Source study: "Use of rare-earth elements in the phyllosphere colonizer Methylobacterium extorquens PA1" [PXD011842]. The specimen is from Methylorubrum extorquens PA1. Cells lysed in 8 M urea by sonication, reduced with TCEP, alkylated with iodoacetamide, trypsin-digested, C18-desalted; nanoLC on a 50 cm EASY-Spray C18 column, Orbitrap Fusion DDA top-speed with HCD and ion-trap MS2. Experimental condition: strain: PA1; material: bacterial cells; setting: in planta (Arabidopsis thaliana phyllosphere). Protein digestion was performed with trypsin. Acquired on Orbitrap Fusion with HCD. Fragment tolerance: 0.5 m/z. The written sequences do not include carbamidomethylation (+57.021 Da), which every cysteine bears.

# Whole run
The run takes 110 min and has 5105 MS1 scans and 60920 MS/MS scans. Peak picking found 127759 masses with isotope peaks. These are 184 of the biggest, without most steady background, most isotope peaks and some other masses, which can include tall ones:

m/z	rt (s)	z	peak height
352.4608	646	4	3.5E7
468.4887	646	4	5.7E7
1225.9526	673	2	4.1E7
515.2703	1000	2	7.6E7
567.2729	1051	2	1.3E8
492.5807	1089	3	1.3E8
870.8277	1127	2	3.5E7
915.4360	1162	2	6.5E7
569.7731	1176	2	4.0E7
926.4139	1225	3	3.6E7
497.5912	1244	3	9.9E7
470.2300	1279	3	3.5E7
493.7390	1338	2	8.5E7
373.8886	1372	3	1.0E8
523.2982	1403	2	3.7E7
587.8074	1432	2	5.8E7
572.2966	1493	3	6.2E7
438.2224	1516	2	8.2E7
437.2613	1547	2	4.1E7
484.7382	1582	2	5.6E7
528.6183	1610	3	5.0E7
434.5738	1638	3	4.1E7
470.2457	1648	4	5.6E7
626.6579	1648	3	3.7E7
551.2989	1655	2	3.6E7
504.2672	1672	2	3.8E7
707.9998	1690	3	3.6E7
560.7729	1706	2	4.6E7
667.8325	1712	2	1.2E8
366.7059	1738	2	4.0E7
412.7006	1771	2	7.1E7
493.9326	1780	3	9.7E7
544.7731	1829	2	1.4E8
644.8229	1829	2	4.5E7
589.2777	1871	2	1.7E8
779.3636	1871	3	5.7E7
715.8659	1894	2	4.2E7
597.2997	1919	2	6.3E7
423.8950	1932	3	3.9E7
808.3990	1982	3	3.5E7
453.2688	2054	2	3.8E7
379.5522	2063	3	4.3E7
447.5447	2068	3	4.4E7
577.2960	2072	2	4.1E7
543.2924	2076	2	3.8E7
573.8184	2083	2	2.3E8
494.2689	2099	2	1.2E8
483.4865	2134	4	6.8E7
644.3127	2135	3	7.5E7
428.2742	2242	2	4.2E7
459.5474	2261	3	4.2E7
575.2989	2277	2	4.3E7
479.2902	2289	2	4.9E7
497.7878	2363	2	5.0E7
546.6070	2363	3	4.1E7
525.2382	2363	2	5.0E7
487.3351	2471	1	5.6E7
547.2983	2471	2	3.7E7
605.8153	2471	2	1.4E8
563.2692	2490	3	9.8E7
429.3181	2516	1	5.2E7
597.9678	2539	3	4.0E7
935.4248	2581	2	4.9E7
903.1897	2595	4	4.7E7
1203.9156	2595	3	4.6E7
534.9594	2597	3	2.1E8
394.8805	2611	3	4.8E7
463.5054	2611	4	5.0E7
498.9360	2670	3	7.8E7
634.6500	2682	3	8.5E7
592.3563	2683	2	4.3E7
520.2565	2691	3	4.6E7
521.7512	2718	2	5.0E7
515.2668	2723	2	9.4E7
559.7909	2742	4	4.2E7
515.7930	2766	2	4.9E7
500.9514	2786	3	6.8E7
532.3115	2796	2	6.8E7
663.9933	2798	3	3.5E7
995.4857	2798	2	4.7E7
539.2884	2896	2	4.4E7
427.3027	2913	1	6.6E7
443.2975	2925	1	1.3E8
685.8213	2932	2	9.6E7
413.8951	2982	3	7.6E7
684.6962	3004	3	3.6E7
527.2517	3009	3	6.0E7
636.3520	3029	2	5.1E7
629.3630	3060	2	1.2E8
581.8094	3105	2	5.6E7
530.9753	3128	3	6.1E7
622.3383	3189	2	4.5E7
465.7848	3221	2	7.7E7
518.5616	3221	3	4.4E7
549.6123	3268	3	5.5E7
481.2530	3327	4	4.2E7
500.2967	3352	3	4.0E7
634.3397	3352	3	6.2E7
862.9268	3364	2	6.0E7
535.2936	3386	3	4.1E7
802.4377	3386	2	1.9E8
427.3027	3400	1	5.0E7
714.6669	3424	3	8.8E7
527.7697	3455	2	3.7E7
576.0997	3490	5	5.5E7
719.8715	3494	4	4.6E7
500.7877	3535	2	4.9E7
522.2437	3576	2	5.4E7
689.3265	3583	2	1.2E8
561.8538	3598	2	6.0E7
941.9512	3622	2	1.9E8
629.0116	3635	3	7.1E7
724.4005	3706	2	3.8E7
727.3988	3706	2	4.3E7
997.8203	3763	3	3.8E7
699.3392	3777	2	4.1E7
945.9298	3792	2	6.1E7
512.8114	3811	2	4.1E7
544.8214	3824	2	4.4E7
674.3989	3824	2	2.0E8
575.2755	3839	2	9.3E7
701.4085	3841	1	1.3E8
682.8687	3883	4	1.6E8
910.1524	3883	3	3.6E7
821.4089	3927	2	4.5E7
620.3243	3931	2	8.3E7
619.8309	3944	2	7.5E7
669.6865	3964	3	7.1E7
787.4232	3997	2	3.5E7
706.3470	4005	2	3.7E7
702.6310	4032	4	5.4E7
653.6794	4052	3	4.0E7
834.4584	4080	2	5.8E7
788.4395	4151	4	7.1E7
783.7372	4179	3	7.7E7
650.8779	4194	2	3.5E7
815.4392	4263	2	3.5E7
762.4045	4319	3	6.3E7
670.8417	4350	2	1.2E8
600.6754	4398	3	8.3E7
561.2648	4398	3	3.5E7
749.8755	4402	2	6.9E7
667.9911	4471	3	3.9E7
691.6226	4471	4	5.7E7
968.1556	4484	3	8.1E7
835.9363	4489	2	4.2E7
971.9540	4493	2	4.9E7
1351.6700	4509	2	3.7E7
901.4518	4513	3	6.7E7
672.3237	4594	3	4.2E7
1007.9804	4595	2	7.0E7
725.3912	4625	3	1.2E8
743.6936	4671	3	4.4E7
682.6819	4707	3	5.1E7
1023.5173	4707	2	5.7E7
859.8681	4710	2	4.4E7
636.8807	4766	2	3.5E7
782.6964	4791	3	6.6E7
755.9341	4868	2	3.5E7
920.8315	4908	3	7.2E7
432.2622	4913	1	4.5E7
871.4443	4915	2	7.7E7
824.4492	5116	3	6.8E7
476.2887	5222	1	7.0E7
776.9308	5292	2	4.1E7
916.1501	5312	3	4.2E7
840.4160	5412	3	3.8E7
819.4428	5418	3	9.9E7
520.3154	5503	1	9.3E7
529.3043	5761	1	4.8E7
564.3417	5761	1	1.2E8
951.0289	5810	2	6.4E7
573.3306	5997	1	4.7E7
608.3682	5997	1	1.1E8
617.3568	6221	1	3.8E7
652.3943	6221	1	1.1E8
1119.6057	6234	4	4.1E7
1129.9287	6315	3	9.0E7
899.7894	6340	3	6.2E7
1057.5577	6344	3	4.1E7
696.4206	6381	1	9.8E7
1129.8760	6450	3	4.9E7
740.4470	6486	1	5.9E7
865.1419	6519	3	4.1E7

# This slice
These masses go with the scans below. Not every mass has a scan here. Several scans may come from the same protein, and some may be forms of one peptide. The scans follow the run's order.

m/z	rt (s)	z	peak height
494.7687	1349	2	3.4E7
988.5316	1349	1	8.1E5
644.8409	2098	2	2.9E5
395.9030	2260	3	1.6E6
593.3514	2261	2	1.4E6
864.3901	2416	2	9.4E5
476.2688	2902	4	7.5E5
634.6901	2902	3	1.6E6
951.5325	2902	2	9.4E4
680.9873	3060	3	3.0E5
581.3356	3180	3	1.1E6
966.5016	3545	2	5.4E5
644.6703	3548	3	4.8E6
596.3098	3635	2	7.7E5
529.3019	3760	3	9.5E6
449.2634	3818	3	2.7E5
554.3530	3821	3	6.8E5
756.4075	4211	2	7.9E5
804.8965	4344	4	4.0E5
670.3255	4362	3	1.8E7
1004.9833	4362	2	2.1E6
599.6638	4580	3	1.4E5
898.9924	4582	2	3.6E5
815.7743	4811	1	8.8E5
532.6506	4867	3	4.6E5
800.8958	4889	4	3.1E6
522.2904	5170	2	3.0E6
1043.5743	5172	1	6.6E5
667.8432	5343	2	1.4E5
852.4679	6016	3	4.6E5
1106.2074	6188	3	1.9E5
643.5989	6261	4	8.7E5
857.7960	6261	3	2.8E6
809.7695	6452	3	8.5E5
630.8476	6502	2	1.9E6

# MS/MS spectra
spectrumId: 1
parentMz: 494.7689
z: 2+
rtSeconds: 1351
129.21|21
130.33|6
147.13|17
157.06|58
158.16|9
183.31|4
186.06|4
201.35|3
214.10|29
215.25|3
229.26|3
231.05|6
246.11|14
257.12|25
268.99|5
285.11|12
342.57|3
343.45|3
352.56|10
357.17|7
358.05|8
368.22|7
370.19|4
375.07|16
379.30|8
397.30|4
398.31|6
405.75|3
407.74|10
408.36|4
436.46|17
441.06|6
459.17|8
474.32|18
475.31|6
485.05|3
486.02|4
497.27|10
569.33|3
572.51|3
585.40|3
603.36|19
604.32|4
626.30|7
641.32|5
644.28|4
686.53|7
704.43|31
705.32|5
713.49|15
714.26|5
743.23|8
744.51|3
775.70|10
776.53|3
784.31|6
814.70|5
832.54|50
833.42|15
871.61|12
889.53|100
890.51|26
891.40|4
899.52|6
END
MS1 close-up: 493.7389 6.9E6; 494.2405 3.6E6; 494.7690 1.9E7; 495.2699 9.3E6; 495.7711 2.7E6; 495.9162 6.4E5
Ranked matches:
  VGGATEVEVK (confidence 0.99)
From: Chaperonin GroEL (groEL, A0A1S1NYT7, Methylorubrum extorquens)
Matched peaks:
  147.13 y1
  246.11 y2
  375.07 y3
  474.32 y4
  603.36 y5
  704.43 y6
  832.54 y8
  889.53 y9
  157.06 b2
  214.10 b3
  285.11 b4
  743.23 b8
  229.26 y2-NH3
  357.17 y3-H2O
  585.40 y5-H2O
  686.53 y6-H2O
  379.30 y7-H2O++
  407.74 y8-H2O++
  436.46 y9-H2O++
  368.22 b5-H2O
  497.27 b6-H2O
  186.06 a3
  257.12 a4
  129.21 a2 or y1-H2O
  475.31 y4 13C
  604.32 y5 13C
  705.32 y6 13C
  833.42 y8 13C
  890.51 y9 13C

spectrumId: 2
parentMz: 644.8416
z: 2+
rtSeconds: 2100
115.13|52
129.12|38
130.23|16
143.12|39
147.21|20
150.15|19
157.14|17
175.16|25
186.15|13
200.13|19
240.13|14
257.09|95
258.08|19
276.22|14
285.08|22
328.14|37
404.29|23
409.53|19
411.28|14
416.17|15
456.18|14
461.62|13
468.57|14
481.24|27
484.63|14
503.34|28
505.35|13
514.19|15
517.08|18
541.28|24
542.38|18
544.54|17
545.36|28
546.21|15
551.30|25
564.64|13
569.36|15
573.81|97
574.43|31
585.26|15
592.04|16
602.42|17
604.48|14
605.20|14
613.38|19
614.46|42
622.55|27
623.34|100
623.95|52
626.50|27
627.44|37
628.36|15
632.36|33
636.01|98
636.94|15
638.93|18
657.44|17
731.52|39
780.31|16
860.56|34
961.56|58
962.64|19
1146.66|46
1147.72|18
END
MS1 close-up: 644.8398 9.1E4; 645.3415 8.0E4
Ranked matches:
  (+43.01)-VGGATEVEVKEK (confidence 0.90)
From: Chaperonin GroEL (groEL, A0A1S1NYT7, Methylorubrum extorquens)
Matched peaks:
  147.21 y1
  276.22 y2
  404.29 y3
  503.34 y4
  632.36 y5
  731.52 y6
  860.56 y7
  961.56 y8
  517.08 y9++
  545.36 y10++
  1146.66 y11
  573.81 y11++
  143.12 b1
  200.13 b2
  257.09 b3
  328.14 b4
  657.44 b7
  129.12 y1-H2O
  411.28 b5-H2O
  115.13 a1
  636.01 parent-H2O++
  962.64 y8 13C
  1147.72 y11 13C

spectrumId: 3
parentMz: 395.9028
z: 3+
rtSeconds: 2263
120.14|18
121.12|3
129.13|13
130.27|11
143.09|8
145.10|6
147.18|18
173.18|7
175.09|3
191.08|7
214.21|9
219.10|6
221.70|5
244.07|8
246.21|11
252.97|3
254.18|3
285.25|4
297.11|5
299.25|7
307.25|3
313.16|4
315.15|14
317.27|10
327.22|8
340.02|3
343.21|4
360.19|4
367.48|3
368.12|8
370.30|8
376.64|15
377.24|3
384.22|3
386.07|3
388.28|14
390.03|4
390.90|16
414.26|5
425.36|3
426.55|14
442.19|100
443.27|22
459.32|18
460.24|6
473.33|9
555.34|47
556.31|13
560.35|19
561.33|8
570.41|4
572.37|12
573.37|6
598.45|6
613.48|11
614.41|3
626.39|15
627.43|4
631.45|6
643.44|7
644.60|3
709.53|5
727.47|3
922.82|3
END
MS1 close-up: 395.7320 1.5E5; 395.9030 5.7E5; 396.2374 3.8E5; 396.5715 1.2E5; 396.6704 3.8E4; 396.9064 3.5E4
Ranked matches:
  RGIDLATAAAVK (confidence 0.99)
From: Chaperonin GroEL (groEL, A0A1S1NYT7, Methylorubrum extorquens)
Matched peaks:
  147.18 y1
  246.21 y2
  317.27 y3
  388.28 y4
  459.32 y5
  560.35 y6
  631.45 y7
  214.21 b2
  327.22 b3
  442.19 b4
  555.34 b5
  626.39 b6
  727.47 b7
  370.30 y4-H2O
  390.90 b8-H2O++
  414.26 a4
  129.13 a1 or y1-H2O
  443.27 b4 13C
  460.24 y5 13C
  556.31 b5 13C
  561.33 y6 13C
  627.43 b6 13C

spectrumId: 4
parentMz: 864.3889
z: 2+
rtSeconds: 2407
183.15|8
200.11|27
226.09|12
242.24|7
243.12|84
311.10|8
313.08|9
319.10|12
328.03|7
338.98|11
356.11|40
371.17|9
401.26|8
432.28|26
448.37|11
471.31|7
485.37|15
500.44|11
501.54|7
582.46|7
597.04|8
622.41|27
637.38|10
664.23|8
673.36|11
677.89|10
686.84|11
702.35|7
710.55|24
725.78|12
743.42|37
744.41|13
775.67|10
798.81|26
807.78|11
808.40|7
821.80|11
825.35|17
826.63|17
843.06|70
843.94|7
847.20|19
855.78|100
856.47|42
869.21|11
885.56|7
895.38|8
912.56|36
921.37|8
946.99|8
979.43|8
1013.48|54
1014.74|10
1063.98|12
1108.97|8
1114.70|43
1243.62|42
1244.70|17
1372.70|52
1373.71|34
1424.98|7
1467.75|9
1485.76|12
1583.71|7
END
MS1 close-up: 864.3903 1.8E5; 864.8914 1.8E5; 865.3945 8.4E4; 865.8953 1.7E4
Ranked matches:
  (+43.01)-AQIEETTSDYDREK (confidence 0.55)
From: Chaperonin GroEL (groEL, A0A1S1NYT7, Methylorubrum extorquens), if the peptide is right
Matched peaks:
  432.28 y3
  710.55 y5
  825.35 y6
  912.56 y7
  1013.48 y8
  1114.70 y9
  1243.62 y10
  622.41 y10++
  1372.70 y11
  686.84 y11++
  1485.76 y12
  743.42 y12++
  807.78 y13++
  243.12 b2
  356.11 b3
  485.37 b4
  808.40 y6-NH3
  895.38 y7-NH3
  677.89 y11-H2O++
  1467.75 y12-H2O
  226.09 b2-NH3
  885.56 b8-H2O
  855.78 parent-H2O++
  1244.70 y10 13C
  1373.71 y11 13C

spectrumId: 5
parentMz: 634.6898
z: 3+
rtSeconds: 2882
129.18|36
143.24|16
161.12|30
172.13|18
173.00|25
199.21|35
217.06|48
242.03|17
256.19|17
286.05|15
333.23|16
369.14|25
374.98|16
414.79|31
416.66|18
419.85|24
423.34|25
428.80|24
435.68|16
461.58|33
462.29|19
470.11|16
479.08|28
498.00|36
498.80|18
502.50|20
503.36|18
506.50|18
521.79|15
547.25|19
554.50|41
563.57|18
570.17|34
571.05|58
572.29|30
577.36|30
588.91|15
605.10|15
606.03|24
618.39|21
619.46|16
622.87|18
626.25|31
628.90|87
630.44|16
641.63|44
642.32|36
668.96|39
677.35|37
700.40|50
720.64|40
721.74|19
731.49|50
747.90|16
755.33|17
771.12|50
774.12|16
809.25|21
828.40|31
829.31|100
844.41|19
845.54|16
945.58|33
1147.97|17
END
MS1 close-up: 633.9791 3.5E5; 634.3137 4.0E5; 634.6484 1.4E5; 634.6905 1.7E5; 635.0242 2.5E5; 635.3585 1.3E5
Ranked matches:
  VRIEKETTTIIDGLGEK (confidence 0.99)
From: Chaperonin GroEL (groEL, A0A1S1NYT7, Methylorubrum extorquens)
Matched peaks:
  333.23 y3
  618.39 y6
  731.49 y7
  844.41 y8
  945.58 y9
  256.19 b2
  369.14 b3
  626.25 b5
  755.33 b6
  428.80 b7++
  700.40 b12++
  577.36 b10-H2O++
  628.90 parent-H2O+++

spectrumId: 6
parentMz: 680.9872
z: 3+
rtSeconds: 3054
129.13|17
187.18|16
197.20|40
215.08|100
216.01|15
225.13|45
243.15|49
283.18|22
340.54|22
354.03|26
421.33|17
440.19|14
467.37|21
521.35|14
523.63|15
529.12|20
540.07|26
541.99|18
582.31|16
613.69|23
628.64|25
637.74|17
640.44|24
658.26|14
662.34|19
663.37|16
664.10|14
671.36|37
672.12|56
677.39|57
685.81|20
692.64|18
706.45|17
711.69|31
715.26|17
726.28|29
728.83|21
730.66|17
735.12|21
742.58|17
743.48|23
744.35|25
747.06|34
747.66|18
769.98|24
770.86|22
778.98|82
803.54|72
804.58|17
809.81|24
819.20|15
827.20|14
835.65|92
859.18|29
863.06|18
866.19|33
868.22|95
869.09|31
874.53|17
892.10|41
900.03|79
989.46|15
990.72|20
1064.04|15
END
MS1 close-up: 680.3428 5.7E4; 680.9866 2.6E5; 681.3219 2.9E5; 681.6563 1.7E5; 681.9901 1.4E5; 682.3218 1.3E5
Ranked matches:
  EIELADRFENM(+15.99)GAQM(+15.99)VR (confidence 0.99)
From: Chaperonin GroEL (groEL, A0A1S1NYT7, Methylorubrum extorquens)
Matched peaks:
  421.33 y3
  677.39 y6
  685.81 y11++
  743.48 y12++
  778.98 y13++
  835.65 y14++
  900.03 y15++
  243.15 b2
  671.36 b6
  711.69 b12++
  747.06 b13++
  225.13 b2-H2O
  467.37 b4-H2O
  215.08 a2

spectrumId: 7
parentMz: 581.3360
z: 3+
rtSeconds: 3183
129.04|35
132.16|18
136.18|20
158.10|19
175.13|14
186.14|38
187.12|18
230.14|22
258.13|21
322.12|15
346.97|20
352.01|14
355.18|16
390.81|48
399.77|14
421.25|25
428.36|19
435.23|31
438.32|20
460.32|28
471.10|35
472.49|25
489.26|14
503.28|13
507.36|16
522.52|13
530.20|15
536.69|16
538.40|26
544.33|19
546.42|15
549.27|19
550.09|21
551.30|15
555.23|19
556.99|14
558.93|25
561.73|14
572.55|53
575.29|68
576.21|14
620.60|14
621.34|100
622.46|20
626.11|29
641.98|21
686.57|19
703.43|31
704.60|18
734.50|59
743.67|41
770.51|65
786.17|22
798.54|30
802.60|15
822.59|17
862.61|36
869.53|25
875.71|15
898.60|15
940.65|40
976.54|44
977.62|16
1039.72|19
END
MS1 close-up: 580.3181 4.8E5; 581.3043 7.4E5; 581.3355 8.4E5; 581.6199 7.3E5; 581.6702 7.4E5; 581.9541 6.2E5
Relative to scan 3, this peptide measures about 556.30 Da heavier. Shared peaks include scan 3's b5. Moved by the same mass: that scan's y1 to 703.43 (y6 here), y2 to 802.60 (y7 here).
Ranked matches:
  RGIDLATAAAVKDITAR (confidence 0.99)
From: Chaperonin GroEL (groEL, A0A1S1NYT7, Methylorubrum extorquens)
Matched peaks:
  175.13 y1
  460.32 y4
  575.29 y5
  703.43 y6
  802.60 y7
  558.93 y11++
  555.23 b5
  798.54 b8
  399.77 b8++
  869.53 b9
  435.23 b9++
  940.65 b10
  471.10 b10++
  1039.72 b11
  158.10 y1-NH3
  538.40 b5-NH3
  129.04 a1
  186.14 a2
  390.81 b8-H2O++ or y12-H2O+++
  641.98 b13++ or y13-H2O++
  576.21 y5 13C
  704.60 y6 13C

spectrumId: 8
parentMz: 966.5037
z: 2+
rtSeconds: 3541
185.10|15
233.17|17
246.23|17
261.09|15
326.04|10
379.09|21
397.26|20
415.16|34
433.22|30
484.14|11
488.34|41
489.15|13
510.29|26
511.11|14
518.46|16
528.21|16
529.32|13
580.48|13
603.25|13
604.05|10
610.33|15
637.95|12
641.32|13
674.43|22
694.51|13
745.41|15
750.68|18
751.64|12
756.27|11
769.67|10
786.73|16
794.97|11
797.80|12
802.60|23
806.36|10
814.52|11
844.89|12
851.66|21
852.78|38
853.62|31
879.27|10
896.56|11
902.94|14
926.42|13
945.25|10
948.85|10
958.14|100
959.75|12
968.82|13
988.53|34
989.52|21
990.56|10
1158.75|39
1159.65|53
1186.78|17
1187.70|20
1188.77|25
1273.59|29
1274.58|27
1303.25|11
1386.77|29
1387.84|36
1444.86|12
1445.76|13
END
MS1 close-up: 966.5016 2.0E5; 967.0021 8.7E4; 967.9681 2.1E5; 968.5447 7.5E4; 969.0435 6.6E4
Ranked matches:
  ETTTIIDGLGEKADIEAR (confidence 0.99)
From: Chaperonin GroEL (groEL, A0A1S1NYT7, Methylorubrum extorquens)
Matched peaks:
  246.23 y2
  488.34 y4
  603.25 y5
  674.43 y6
  802.60 y7
  988.53 y9
  1158.75 y11
  1273.59 y12
  1386.77 y13
  750.68 y14++
  851.66 y16++
  433.22 b4
  1444.86 b14
  415.16 b4-H2O
  641.32 b6-H2O
  489.15 y4 13C
  989.52 y9 13C
  1274.58 y12 13C
  1445.76 b14 13C

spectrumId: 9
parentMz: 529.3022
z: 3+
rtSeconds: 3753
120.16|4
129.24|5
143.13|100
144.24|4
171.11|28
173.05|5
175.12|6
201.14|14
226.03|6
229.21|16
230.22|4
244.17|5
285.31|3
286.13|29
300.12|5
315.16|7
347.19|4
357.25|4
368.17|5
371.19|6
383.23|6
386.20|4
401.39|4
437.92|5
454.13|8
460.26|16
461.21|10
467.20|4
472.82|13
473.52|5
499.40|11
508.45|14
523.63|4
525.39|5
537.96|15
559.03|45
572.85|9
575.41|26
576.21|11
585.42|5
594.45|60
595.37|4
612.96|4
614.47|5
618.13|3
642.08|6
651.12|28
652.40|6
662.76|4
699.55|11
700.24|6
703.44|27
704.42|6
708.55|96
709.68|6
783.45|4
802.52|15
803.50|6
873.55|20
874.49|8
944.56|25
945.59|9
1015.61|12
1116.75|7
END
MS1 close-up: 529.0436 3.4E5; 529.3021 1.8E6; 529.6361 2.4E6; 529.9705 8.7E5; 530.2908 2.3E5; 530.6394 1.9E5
Relative to scan 7, the neutral mass is about 156.10 Da lighter. Shared peaks include scan 7's y1, y4, y5, y6, y7 and y11++. Shifted by that mass, divided by the ion's charge: scan 7's b9++ to 357.25 (b8++ here).
Ranked matches:
  GIDLATAAAVKDITAR (confidence 0.99)
From: Chaperonin GroEL (groEL, A0A1S1NYT7, Methylorubrum extorquens)
Matched peaks:
  175.12 y1
  347.19 y3
  460.26 y4
  575.41 y5
  703.44 y6
  802.52 y7
  873.55 y8
  944.56 y9
  1015.61 y10
  508.45 y10++
  1116.75 y11
  559.03 y11++
  594.45 y12++
  651.12 y13++
  708.55 y14++
  171.11 b2
  286.13 b3
  357.25 b8++
  229.21 y2-NH3
  499.40 y10-H2O++
  699.55 y14-H2O++
  143.13 a2
  472.82 y9++ or y14+++
  576.21 y5 13C
  704.42 y6 13C
  803.50 y7 13C
  874.49 y8 13C
  945.59 y9 13C

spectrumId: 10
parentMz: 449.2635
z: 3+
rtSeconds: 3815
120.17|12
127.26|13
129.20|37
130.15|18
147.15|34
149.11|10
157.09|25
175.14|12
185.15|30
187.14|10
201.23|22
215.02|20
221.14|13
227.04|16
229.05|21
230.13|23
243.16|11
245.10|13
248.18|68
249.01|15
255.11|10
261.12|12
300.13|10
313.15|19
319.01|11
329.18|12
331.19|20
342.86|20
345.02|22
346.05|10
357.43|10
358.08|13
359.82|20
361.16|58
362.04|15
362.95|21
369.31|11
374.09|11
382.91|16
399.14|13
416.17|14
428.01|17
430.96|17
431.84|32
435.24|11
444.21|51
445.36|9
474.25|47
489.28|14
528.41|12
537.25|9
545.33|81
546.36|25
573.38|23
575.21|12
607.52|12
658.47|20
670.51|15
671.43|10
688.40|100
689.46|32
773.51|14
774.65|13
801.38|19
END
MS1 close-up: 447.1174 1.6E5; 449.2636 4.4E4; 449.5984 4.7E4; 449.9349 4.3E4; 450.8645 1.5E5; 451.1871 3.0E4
Ranked matches:
  KAMLEDIAILTK (confidence 0.99)
From: Chaperonin GroEL (groEL, A0A1S1NYT7, Methylorubrum extorquens)
Matched peaks:
  147.15 y1
  248.18 y2
  361.16 y3
  474.25 y4
  545.33 y5
  658.47 y6
  773.51 y7
  331.19 b3
  444.21 b4
  573.38 b5
  688.40 b6
  801.38 b7
  129.20 y1-H2O
  230.13 y2-H2O
  313.15 b3-H2O
  362.04 y3 13C
  445.36 b4 13C
  546.36 y5 13C
  689.46 b6 13C

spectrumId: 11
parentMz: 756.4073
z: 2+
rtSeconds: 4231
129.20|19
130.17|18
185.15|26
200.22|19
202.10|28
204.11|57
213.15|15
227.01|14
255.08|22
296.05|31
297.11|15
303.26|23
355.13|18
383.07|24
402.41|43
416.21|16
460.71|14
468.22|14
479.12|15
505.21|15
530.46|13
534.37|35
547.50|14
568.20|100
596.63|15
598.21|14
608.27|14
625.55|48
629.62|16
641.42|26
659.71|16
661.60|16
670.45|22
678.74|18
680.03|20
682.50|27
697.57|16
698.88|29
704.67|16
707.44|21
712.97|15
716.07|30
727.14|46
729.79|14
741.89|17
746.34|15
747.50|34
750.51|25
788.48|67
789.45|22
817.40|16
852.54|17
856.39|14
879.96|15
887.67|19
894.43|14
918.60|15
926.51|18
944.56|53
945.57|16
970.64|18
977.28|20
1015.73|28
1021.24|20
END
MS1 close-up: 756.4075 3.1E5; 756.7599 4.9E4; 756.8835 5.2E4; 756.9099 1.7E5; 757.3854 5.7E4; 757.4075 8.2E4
Ranked matches:
  (-17.03)-QIASNAGVEGSIVVGK (confidence 0.99)
From: Chaperonin GroEL (groEL, A0A1S1NYT7, Methylorubrum extorquens)
Matched peaks:
  204.11 y2
  303.26 y3
  402.41 y4
  788.48 y8
  887.67 y9
  944.56 y10
  1015.73 y11
  296.05 b3
  383.07 b4
  568.20 b6
  625.55 b7
  129.20 y1-H2O
  641.42 y7-H2O
  926.51 y10-H2O
  479.12 b5-H2O
  608.27 b7-NH3
  707.44 b8-NH3
  355.13 a4
  747.50 parent-H2O++
  789.45 y8 13C
  945.57 y10 13C

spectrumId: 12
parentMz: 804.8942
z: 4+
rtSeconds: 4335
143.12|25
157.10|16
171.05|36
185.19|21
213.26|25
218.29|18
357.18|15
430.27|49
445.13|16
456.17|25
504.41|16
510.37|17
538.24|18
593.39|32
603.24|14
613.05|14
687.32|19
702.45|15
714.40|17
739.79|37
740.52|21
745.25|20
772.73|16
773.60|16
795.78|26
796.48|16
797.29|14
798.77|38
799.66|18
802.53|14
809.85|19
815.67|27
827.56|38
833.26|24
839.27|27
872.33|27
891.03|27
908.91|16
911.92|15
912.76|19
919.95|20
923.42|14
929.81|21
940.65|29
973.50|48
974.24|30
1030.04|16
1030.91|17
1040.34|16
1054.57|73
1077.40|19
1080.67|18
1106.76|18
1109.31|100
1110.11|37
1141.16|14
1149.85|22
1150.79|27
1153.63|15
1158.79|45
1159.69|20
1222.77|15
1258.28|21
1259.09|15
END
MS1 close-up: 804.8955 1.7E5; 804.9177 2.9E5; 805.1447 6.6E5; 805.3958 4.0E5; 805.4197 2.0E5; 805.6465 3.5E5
Ranked matches:
  VASSEEVAQVGTISANGDKEIGEMIAHAM(+15.99)QK (confidence 0.45)
  VASSEEVAQVGTISANGDKEIGEM(+15.99)IAHAMQK (confidence 0.45)
The doubt is over which residue is modified.
From: Chaperonin GroEL (groEL, A0A1S1NYT7, Methylorubrum extorquens)
Matched peaks (best match):
  929.81 y17++
  973.50 y18++
  1030.04 y19++
  1080.67 y20++
  1109.31 y21++
  739.79 y21+++
  1158.79 y22++
  1222.77 y23++
  815.67 y23+++
  1258.28 y24++
  839.27 y24+++
  872.33 y25+++
  171.05 b2
  603.24 b6
  702.45 b7
  796.48 y7-H2O
  456.17 b5-H2O
  143.12 a2
  687.32 y19+++ or y12++
  772.73 b16++ or y22+++

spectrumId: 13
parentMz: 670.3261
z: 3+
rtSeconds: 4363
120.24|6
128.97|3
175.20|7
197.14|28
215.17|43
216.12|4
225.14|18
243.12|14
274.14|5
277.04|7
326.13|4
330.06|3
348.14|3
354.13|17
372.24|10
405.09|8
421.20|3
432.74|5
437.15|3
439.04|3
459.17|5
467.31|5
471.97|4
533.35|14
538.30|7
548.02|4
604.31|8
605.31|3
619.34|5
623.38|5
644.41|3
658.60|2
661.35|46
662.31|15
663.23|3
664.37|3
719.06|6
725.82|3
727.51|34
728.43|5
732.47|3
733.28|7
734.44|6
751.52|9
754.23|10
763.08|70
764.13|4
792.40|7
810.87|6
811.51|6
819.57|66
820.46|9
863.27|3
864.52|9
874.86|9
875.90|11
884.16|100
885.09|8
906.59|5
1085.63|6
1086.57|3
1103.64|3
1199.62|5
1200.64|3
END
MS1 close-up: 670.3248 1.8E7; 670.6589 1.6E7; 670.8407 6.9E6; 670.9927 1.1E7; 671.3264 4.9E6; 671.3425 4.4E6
Against scan 6, this peptide measures about 31.98 Da lighter. Shared peaks include scan 6's b2. Moved by the same mass, divided by the ion's charge: that scan's y12++ to 727.51, y13++ to 763.08, y14++ to 819.57, y15++ to 884.16.
Ranked matches:
  EIELADRFENMGAQMVR (confidence 0.99)
From: Chaperonin GroEL (groEL, A0A1S1NYT7, Methylorubrum extorquens)
Matched peaks:
  175.20 y1
  274.14 y2
  533.35 y4
  604.31 y5
  661.35 y6
  792.40 y7
  727.51 y12++
  763.08 y13++
  819.57 y14++
  884.16 y15++
  243.12 b2
  372.24 b3
  1103.64 b9
  644.41 y6-NH3
  874.86 y15-H2O++
  225.14 b2-H2O
  354.13 b3-H2O
  467.31 b4-H2O
  538.30 b5-H2O
  1199.62 b10-H2O
  215.17 a2
  754.23 y13-H2O++ or y13-NH3++
  605.31 y5 13C
  662.31 y6 13C
  1200.64 b10-H2O 13C

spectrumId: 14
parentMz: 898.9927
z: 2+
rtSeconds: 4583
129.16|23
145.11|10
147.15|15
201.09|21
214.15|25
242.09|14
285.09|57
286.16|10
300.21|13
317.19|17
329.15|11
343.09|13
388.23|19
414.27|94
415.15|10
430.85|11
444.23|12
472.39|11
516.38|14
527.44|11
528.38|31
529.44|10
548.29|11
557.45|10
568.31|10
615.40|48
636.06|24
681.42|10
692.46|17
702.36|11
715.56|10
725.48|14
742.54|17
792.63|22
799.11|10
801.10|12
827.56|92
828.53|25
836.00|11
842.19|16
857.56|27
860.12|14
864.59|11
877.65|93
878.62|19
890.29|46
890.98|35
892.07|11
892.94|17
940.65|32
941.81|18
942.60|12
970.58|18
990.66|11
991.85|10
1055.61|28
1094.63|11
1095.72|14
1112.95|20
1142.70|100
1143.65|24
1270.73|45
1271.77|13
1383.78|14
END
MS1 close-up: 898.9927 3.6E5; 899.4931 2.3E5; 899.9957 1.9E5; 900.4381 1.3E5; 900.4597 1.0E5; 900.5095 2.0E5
Ranked matches:
  (+43.01)-AVAELKSDIPDVQAGIK (confidence 0.85)
From: Chaperonin GroEL (groEL, A0A1S1NYT7, Methylorubrum extorquens)
Matched peaks:
  147.15 y1
  317.19 y3
  388.23 y4
  516.38 y5
  615.40 y6
  827.56 y8
  940.65 y9
  1055.61 y10
  528.38 y10++
  1142.70 y11
  1270.73 y12
  636.06 y12++
  1383.78 y13
  692.46 y13++
  792.63 y15++
  842.19 y16++
  214.15 b2
  285.09 b3
  414.27 b4
  527.44 b5
  742.54 b7
  857.56 b8
  970.58 b9
  129.16 y1-H2O
  300.21 y3-NH3
  725.48 b7-NH3
  890.29 parent-H2O++
  415.15 b4 13C
  828.53 y8 13C
  941.81 y9 13C
  1143.65 y11 13C
  1271.77 y12 13C

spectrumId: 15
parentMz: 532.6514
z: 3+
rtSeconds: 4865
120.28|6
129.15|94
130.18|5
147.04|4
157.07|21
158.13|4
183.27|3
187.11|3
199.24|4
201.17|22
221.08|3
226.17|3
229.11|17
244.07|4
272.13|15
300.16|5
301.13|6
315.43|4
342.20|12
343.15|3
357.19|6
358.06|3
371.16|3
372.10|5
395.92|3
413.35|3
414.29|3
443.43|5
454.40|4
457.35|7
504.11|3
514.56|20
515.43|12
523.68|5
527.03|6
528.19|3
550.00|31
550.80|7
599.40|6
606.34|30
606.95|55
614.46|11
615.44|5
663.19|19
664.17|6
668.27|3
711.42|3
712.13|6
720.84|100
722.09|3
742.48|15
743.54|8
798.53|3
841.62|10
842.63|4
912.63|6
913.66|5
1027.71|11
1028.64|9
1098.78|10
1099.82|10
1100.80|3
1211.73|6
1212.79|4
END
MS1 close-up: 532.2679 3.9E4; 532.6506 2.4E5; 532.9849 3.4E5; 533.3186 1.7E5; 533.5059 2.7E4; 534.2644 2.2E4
Ranked matches:
  GVDILADAVKVTLGPK (confidence 0.99)
From: Chaperonin GroEL (groEL, A0A1S1NYT7, Methylorubrum extorquens)
Matched peaks:
  147.04 y1
  301.13 y3
  614.46 y6
  742.48 y7
  841.62 y8
  912.63 y9
  1027.71 y10
  514.56 y10++
  1098.78 y11
  550.00 y11++
  1211.73 y12
  606.34 y12++
  663.19 y13++
  720.84 y14++
  157.07 b2
  272.13 b3
  226.17 y2-H2O
  129.15 a2 or y1-H2O
  615.44 y6 13C
  743.54 y7 13C
  842.63 y8 13C
  1212.79 y12 13C

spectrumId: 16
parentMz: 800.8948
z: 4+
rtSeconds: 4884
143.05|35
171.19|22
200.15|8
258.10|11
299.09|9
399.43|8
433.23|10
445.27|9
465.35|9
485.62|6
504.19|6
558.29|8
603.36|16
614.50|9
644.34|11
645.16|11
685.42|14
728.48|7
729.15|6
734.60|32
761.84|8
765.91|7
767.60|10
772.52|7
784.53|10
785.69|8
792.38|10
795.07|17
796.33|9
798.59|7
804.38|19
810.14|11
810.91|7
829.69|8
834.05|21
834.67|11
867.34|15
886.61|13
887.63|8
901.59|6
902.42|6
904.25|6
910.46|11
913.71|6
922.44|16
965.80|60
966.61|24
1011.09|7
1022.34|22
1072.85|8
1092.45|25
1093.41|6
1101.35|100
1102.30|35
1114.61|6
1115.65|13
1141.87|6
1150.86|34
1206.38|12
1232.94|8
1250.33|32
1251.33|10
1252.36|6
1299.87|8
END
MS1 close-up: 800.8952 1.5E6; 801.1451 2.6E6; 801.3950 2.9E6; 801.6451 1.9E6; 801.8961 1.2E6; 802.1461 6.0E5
Ranked matches:
  VASSEEVAQVGTISANGDKEIGEMIAHAMQK (confidence 0.99)
From: Chaperonin GroEL (groEL, A0A1S1NYT7, Methylorubrum extorquens)
Matched peaks:
  614.50 y5
  685.42 y6
  798.59 y7
  465.35 y8++
  1115.65 y10
  558.29 y10++
  829.69 y15++
  886.61 y16++
  965.80 y18++
  644.34 y18+++
  1022.34 y19++
  1072.85 y20++
  1101.35 y21++
  734.60 y21+++
  1150.86 y22++
  767.60 y22+++
  1250.33 y24++
  834.05 y24+++
  1299.87 y25++
  1011.09 y29+++
  171.19 b2
  258.10 b3
  603.36 b6
  901.59 b9
  772.52 b16++
  143.05 a2
  922.44 b19++ or y17++

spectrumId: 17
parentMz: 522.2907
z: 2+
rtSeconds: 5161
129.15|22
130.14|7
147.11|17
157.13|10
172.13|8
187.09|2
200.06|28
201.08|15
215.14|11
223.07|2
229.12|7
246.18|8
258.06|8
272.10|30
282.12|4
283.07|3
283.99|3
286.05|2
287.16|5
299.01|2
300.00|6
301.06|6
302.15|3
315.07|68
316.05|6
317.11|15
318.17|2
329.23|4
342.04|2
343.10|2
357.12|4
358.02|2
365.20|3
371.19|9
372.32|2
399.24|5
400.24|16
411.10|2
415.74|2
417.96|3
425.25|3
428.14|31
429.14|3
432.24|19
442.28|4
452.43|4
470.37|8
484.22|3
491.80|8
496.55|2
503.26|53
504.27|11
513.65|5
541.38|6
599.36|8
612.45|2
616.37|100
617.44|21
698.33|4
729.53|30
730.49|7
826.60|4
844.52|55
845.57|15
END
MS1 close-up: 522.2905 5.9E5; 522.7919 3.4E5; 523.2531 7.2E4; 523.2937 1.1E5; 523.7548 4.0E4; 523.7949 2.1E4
Ranked matches:
  (+43.01)-GVDILADAVK (confidence 0.85)
From: Chaperonin GroEL (groEL, A0A1S1NYT7, Methylorubrum extorquens)
Matched peaks:
  147.11 y1
  246.18 y2
  317.11 y3
  432.24 y4
  503.26 y5
  616.37 y6
  729.53 y7
  365.20 y7++
  844.52 y8
  200.06 b2
  315.07 b3
  428.14 b4
  541.38 b5
  612.45 b6
  129.15 y1-H2O
  229.12 y2-NH3
  599.36 y6-NH3
  172.13 a2
  287.16 a3
  400.24 a4
  429.14 b4 13C
  504.27 y5 13C
  617.44 y6 13C
  730.49 y7 13C
  845.57 y8 13C

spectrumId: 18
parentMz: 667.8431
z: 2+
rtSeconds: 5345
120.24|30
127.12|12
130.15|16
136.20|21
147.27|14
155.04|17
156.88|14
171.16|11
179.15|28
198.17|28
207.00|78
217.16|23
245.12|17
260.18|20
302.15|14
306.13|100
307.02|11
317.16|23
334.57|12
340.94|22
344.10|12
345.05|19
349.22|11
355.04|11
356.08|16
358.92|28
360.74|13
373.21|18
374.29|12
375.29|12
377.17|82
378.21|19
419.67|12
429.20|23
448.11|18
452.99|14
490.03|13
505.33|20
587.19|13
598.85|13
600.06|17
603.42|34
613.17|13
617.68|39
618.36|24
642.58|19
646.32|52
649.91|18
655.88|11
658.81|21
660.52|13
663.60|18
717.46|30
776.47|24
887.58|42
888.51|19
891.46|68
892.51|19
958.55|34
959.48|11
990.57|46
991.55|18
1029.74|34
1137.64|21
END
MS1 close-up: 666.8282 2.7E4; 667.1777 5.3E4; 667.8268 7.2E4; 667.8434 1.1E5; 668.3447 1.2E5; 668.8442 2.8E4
Ranked matches:
  (+43.01)-YVAAGINPMDLK (confidence 0.90)
From: Chaperonin GroEL (groEL, A0A1S1NYT7, Methylorubrum extorquens)
Matched peaks:
  147.27 y1
  260.18 y2
  375.29 y3
  603.42 y5
  717.46 y6
  887.58 y8
  958.55 y9
  1029.74 y10
  207.00 b1
  306.13 b2
  377.17 b3
  448.11 b4
  505.33 b5
  618.36 b6
  130.15 y1-NH3
  179.15 a1
  349.22 a3
  658.81 parent-H2O++
  136.20 imm. Y
  378.21 b3 13C
  888.51 y8 13C
  959.48 y9 13C

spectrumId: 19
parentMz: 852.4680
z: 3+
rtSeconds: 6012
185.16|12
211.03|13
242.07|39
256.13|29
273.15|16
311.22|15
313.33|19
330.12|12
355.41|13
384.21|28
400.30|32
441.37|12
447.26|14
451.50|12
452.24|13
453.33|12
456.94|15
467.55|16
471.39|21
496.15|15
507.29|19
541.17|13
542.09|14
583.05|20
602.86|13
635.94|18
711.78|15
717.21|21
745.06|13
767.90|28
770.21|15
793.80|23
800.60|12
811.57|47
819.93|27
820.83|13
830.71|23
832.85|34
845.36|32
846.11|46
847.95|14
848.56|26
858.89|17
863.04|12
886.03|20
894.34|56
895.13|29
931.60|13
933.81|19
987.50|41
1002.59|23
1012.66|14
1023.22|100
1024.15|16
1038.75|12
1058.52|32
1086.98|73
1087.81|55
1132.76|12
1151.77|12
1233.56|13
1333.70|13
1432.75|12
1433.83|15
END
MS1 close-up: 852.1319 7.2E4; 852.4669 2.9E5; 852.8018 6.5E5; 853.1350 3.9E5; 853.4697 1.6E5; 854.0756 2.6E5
Ranked matches:
  AAIQGAASVAGLLVTTEAM(+15.99)IAEAPRK (confidence 0.90)
From: a variant or close relative of Chaperonin GroEL (groEL, A0A1S1NYT7, Methylorubrum extorquens)
Matched peaks:
  400.30 y3
  471.39 y4
  931.60 y8
  1002.59 y9
  1333.70 y12
  1432.75 y13
  717.21 y13++
  858.89 y16++
  894.34 y17++
  987.50 y19++
  1058.52 y21++
  1086.98 y22++
  256.13 b3
  384.21 b4
  441.37 b5
  602.86 b14-H2O++

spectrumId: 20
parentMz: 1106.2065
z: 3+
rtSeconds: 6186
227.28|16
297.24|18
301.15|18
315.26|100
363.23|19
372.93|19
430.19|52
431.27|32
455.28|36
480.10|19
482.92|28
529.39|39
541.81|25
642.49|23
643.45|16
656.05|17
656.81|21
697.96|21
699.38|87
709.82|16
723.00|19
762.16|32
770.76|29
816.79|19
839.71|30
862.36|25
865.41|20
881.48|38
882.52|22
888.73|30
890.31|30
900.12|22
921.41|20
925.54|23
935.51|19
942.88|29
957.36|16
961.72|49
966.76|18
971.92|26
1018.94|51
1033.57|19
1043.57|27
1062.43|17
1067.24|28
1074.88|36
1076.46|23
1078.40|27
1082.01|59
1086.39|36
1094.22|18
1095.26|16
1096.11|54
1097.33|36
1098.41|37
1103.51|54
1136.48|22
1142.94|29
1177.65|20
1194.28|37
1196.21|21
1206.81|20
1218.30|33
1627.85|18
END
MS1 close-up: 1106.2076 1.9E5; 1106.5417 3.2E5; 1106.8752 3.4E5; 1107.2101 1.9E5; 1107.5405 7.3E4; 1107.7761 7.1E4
Ranked matches:
  ILANSSATYGFNAQTEEYVDMLQAGIVDPAK (confidence 0.90)
From: a variant or close relative of Chaperonin GroEL (groEL, A0A1S1NYT7, Methylorubrum extorquens)
Matched peaks:
  315.26 y3
  430.19 y4
  529.39 y5
  642.49 y6
  699.38 y7
  1142.94 y11
  227.28 b2
  921.41 b9
  656.05 b13++
  297.24 y3-H2O
  971.92 b18-H2O++
  770.76 b15++ or y8

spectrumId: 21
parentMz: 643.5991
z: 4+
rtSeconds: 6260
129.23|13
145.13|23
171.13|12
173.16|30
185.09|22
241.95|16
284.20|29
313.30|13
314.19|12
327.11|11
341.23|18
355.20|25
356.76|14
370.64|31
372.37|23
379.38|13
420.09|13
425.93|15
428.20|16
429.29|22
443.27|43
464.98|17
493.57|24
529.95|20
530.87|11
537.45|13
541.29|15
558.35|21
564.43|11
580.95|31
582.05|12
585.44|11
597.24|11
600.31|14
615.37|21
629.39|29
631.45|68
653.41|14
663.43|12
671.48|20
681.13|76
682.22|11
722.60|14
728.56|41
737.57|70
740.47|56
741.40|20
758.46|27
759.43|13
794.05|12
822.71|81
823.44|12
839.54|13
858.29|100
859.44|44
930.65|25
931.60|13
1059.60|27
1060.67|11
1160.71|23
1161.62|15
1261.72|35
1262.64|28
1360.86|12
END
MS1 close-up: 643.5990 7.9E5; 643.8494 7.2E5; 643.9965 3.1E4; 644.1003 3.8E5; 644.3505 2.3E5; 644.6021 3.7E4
Ranked matches:
  TALQDAASVAGLLVTTEAMVADAPKK (confidence 0.99)
From: Chaperonin GroEL (groEL, A0A1S1NYT7, Methylorubrum extorquens)
Matched peaks:
  372.37 y3
  443.27 y4
  558.35 y5
  629.39 y6
  728.56 y7
  930.65 y9
  1059.60 y10
  1160.71 y11
  580.95 y11++
  1261.72 y12
  631.45 y12++
  1360.86 y13
  681.13 y13++
  737.57 y14++
  794.05 y15++
  822.71 y16++
  858.29 y17++
  173.16 b2
  600.31 b6
  671.48 b7
  758.46 b8
  464.98 b10++
  653.41 b7-H2O
  740.47 b8-H2O
  839.54 b9-H2O
  145.13 a2
  759.43 b8 13C
  931.60 y9 13C
  1060.67 y10 13C
  1161.62 y11 13C
  1262.64 y12 13C

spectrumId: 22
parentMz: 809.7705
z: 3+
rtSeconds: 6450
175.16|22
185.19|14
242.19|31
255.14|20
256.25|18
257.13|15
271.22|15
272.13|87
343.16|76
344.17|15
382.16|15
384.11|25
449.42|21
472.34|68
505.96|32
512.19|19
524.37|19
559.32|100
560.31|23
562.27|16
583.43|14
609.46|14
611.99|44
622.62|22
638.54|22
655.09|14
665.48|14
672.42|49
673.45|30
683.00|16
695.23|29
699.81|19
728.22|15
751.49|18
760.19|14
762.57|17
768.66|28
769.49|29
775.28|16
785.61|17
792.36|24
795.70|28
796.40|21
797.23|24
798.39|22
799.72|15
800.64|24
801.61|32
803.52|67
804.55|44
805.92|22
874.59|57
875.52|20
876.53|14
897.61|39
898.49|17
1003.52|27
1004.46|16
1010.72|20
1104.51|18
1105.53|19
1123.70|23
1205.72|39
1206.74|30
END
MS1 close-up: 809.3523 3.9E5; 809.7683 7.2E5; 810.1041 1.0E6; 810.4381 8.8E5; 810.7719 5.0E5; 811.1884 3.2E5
Relative to scan 19, this peptide measures about 128.09 Da lighter. Recurring here: scan 19's b4. Moved by the same mass: scan 19's y3 to 272.13 (y2 here), y4 to 343.16 (y3 here), y8 to 803.52 (y7 here), y9 to 874.59 (y8 here), y12 to 1205.72 (y11 here).
Ranked matches:
  AAIQGAASVAGLLVTTEAM(+15.99)IAEAPR (confidence 0.99)
From: a variant or close relative of Chaperonin GroEL (groEL, A0A1S1NYT7, Methylorubrum extorquens)
Matched peaks:
  175.16 y1
  272.13 y2
  343.16 y3
  472.34 y4
  803.52 y7
  874.59 y8
  1003.52 y9
  1104.51 y10
  1205.72 y11
  384.11 b4
  512.19 b6
  583.43 b7
  769.49 b9
  897.61 b11
  1010.72 b12
  505.96 b12++
  1123.70 b13
  562.27 b13++
  611.99 b14++
  255.14 y2-NH3
  638.54 y6-H2O
  751.49 b9-H2O
  768.66 b17-H2O++
  785.61 y15-H2O++ or y7-H2O
  804.55 y7 13C
  875.52 y8 13C
  898.49 b11 13C
  1004.46 y9 13C
  1206.74 y11 13C

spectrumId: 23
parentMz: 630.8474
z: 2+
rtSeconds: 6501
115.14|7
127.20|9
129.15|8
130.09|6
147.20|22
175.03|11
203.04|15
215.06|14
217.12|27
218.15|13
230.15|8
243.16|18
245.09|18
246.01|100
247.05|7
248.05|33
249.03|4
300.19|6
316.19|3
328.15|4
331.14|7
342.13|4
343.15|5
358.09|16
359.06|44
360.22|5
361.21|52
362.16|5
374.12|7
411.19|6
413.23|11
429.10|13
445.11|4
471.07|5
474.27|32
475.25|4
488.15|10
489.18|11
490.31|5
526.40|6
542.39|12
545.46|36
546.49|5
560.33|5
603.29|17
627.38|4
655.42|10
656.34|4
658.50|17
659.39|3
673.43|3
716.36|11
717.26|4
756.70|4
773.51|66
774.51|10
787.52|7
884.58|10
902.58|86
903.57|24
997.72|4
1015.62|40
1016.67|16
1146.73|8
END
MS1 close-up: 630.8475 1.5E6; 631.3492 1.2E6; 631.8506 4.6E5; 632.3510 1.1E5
Against scan 10, this peptide measures about 85.09 Da lighter. Shared peaks include scan 10's y1, y2, y3, y4, y5, y6 and y7. Shifted by that mass: that scan's b3 to 246.01 (b2 here), b4 to 359.06 (b3 here), b5 to 488.15 (b4 here), b6 to 603.29 (b5 here), b7 to 716.36 (b6 here).
Ranked matches:
  (+43.01)-AMLEDIAILTK (confidence 0.85)
From: Chaperonin GroEL (groEL, A0A1S1NYT7, Methylorubrum extorquens)
Matched peaks:
  147.20 y1
  248.05 y2
  361.21 y3
  474.27 y4
  545.46 y5
  658.50 y6
  773.51 y7
  902.58 y8
  1015.62 y9
  1146.73 y10
  115.14 b1
  246.01 b2
  359.06 b3
  488.15 b4
  603.29 b5
  716.36 b6
  787.52 b7
  129.15 y1-H2O
  230.15 y2-H2O
  343.15 y3-H2O
  884.58 y8-H2O
  997.72 y9-H2O
  331.14 a3
  360.22 b3 13C
  362.16 y3 13C
  475.25 y4 13C
  546.49 y5 13C
  659.39 y6 13C
  717.26 b6 13C
  774.51 y7 13C
  903.57 y8 13C
  1016.67 y9 13C

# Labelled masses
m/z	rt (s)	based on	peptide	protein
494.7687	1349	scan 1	VGGATEVEVK	groEL
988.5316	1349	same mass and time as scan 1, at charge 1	VGGATEVEVK	groEL
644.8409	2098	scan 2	(+43.01)-VGGATEVEVKEK	groEL
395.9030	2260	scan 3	RGIDLATAAAVK	groEL
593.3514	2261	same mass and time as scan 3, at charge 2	RGIDLATAAAVK	groEL
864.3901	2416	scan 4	(+43.01)-AQIEETTSDYDREK (uncertain)	groEL, if the peptide is right
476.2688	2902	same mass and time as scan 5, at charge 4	VRIEKETTTIIDGLGEK	groEL
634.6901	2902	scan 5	VRIEKETTTIIDGLGEK	groEL
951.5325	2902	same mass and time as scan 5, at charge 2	VRIEKETTTIIDGLGEK	groEL
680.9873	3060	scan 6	EIELADRFENM(+15.99)GAQM(+15.99)VR	groEL
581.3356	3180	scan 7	RGIDLATAAAVKDITAR	groEL
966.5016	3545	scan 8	ETTTIIDGLGEKADIEAR	groEL
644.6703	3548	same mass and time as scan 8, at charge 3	ETTTIIDGLGEKADIEAR	groEL
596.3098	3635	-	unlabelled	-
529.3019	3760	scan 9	GIDLATAAAVKDITAR	groEL
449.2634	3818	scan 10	KAMLEDIAILTK	groEL
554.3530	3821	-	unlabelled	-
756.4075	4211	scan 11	(-17.03)-QIASNAGVEGSIVVGK	groEL
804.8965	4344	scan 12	VASSEEVAQVGTISANGDKEIGEMIAHAM(+15.99)QK (site uncertain)	groEL
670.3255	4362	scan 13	EIELADRFENMGAQMVR	groEL
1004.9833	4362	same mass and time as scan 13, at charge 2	EIELADRFENMGAQMVR	groEL
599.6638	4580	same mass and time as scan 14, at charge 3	(+43.01)-AVAELKSDIPDVQAGIK	groEL
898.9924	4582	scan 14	(+43.01)-AVAELKSDIPDVQAGIK	groEL
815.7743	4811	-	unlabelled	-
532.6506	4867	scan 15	GVDILADAVKVTLGPK	groEL
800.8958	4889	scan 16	VASSEEVAQVGTISANGDKEIGEMIAHAMQK	groEL
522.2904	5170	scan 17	(+43.01)-GVDILADAVK	groEL
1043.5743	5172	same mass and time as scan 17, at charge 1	(+43.01)-GVDILADAVK	groEL
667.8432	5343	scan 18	(+43.01)-YVAAGINPMDLK	groEL
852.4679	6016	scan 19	AAIQGAASVAGLLVTTEAM(+15.99)IAEAPRK	a variant or close relative of groEL
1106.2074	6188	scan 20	ILANSSATYGFNAQTEEYVDMLQAGIVDPAK	a variant or close relative of groEL
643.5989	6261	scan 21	TALQDAASVAGLLVTTEAMVADAPKK	groEL
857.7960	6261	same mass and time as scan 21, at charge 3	TALQDAASVAGLLVTTEAMVADAPKK	groEL
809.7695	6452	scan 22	AAIQGAASVAGLLVTTEAM(+15.99)IAEAPR	a variant or close relative of groEL
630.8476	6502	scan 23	(+43.01)-AMLEDIAILTK	groEL

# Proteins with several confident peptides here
- Scans 1, 2, 3, 5, 6, 7, 8, 9, 10, 11, 12, 13, 14, 15, 16, 17, 18, 19, 20, 21, 22 and 23: 20 peptides of Chaperonin GroEL (groEL, A0A1S1NYT7, Methylorubrum extorquens) or of its close relatives. Scan 4 may belong here too.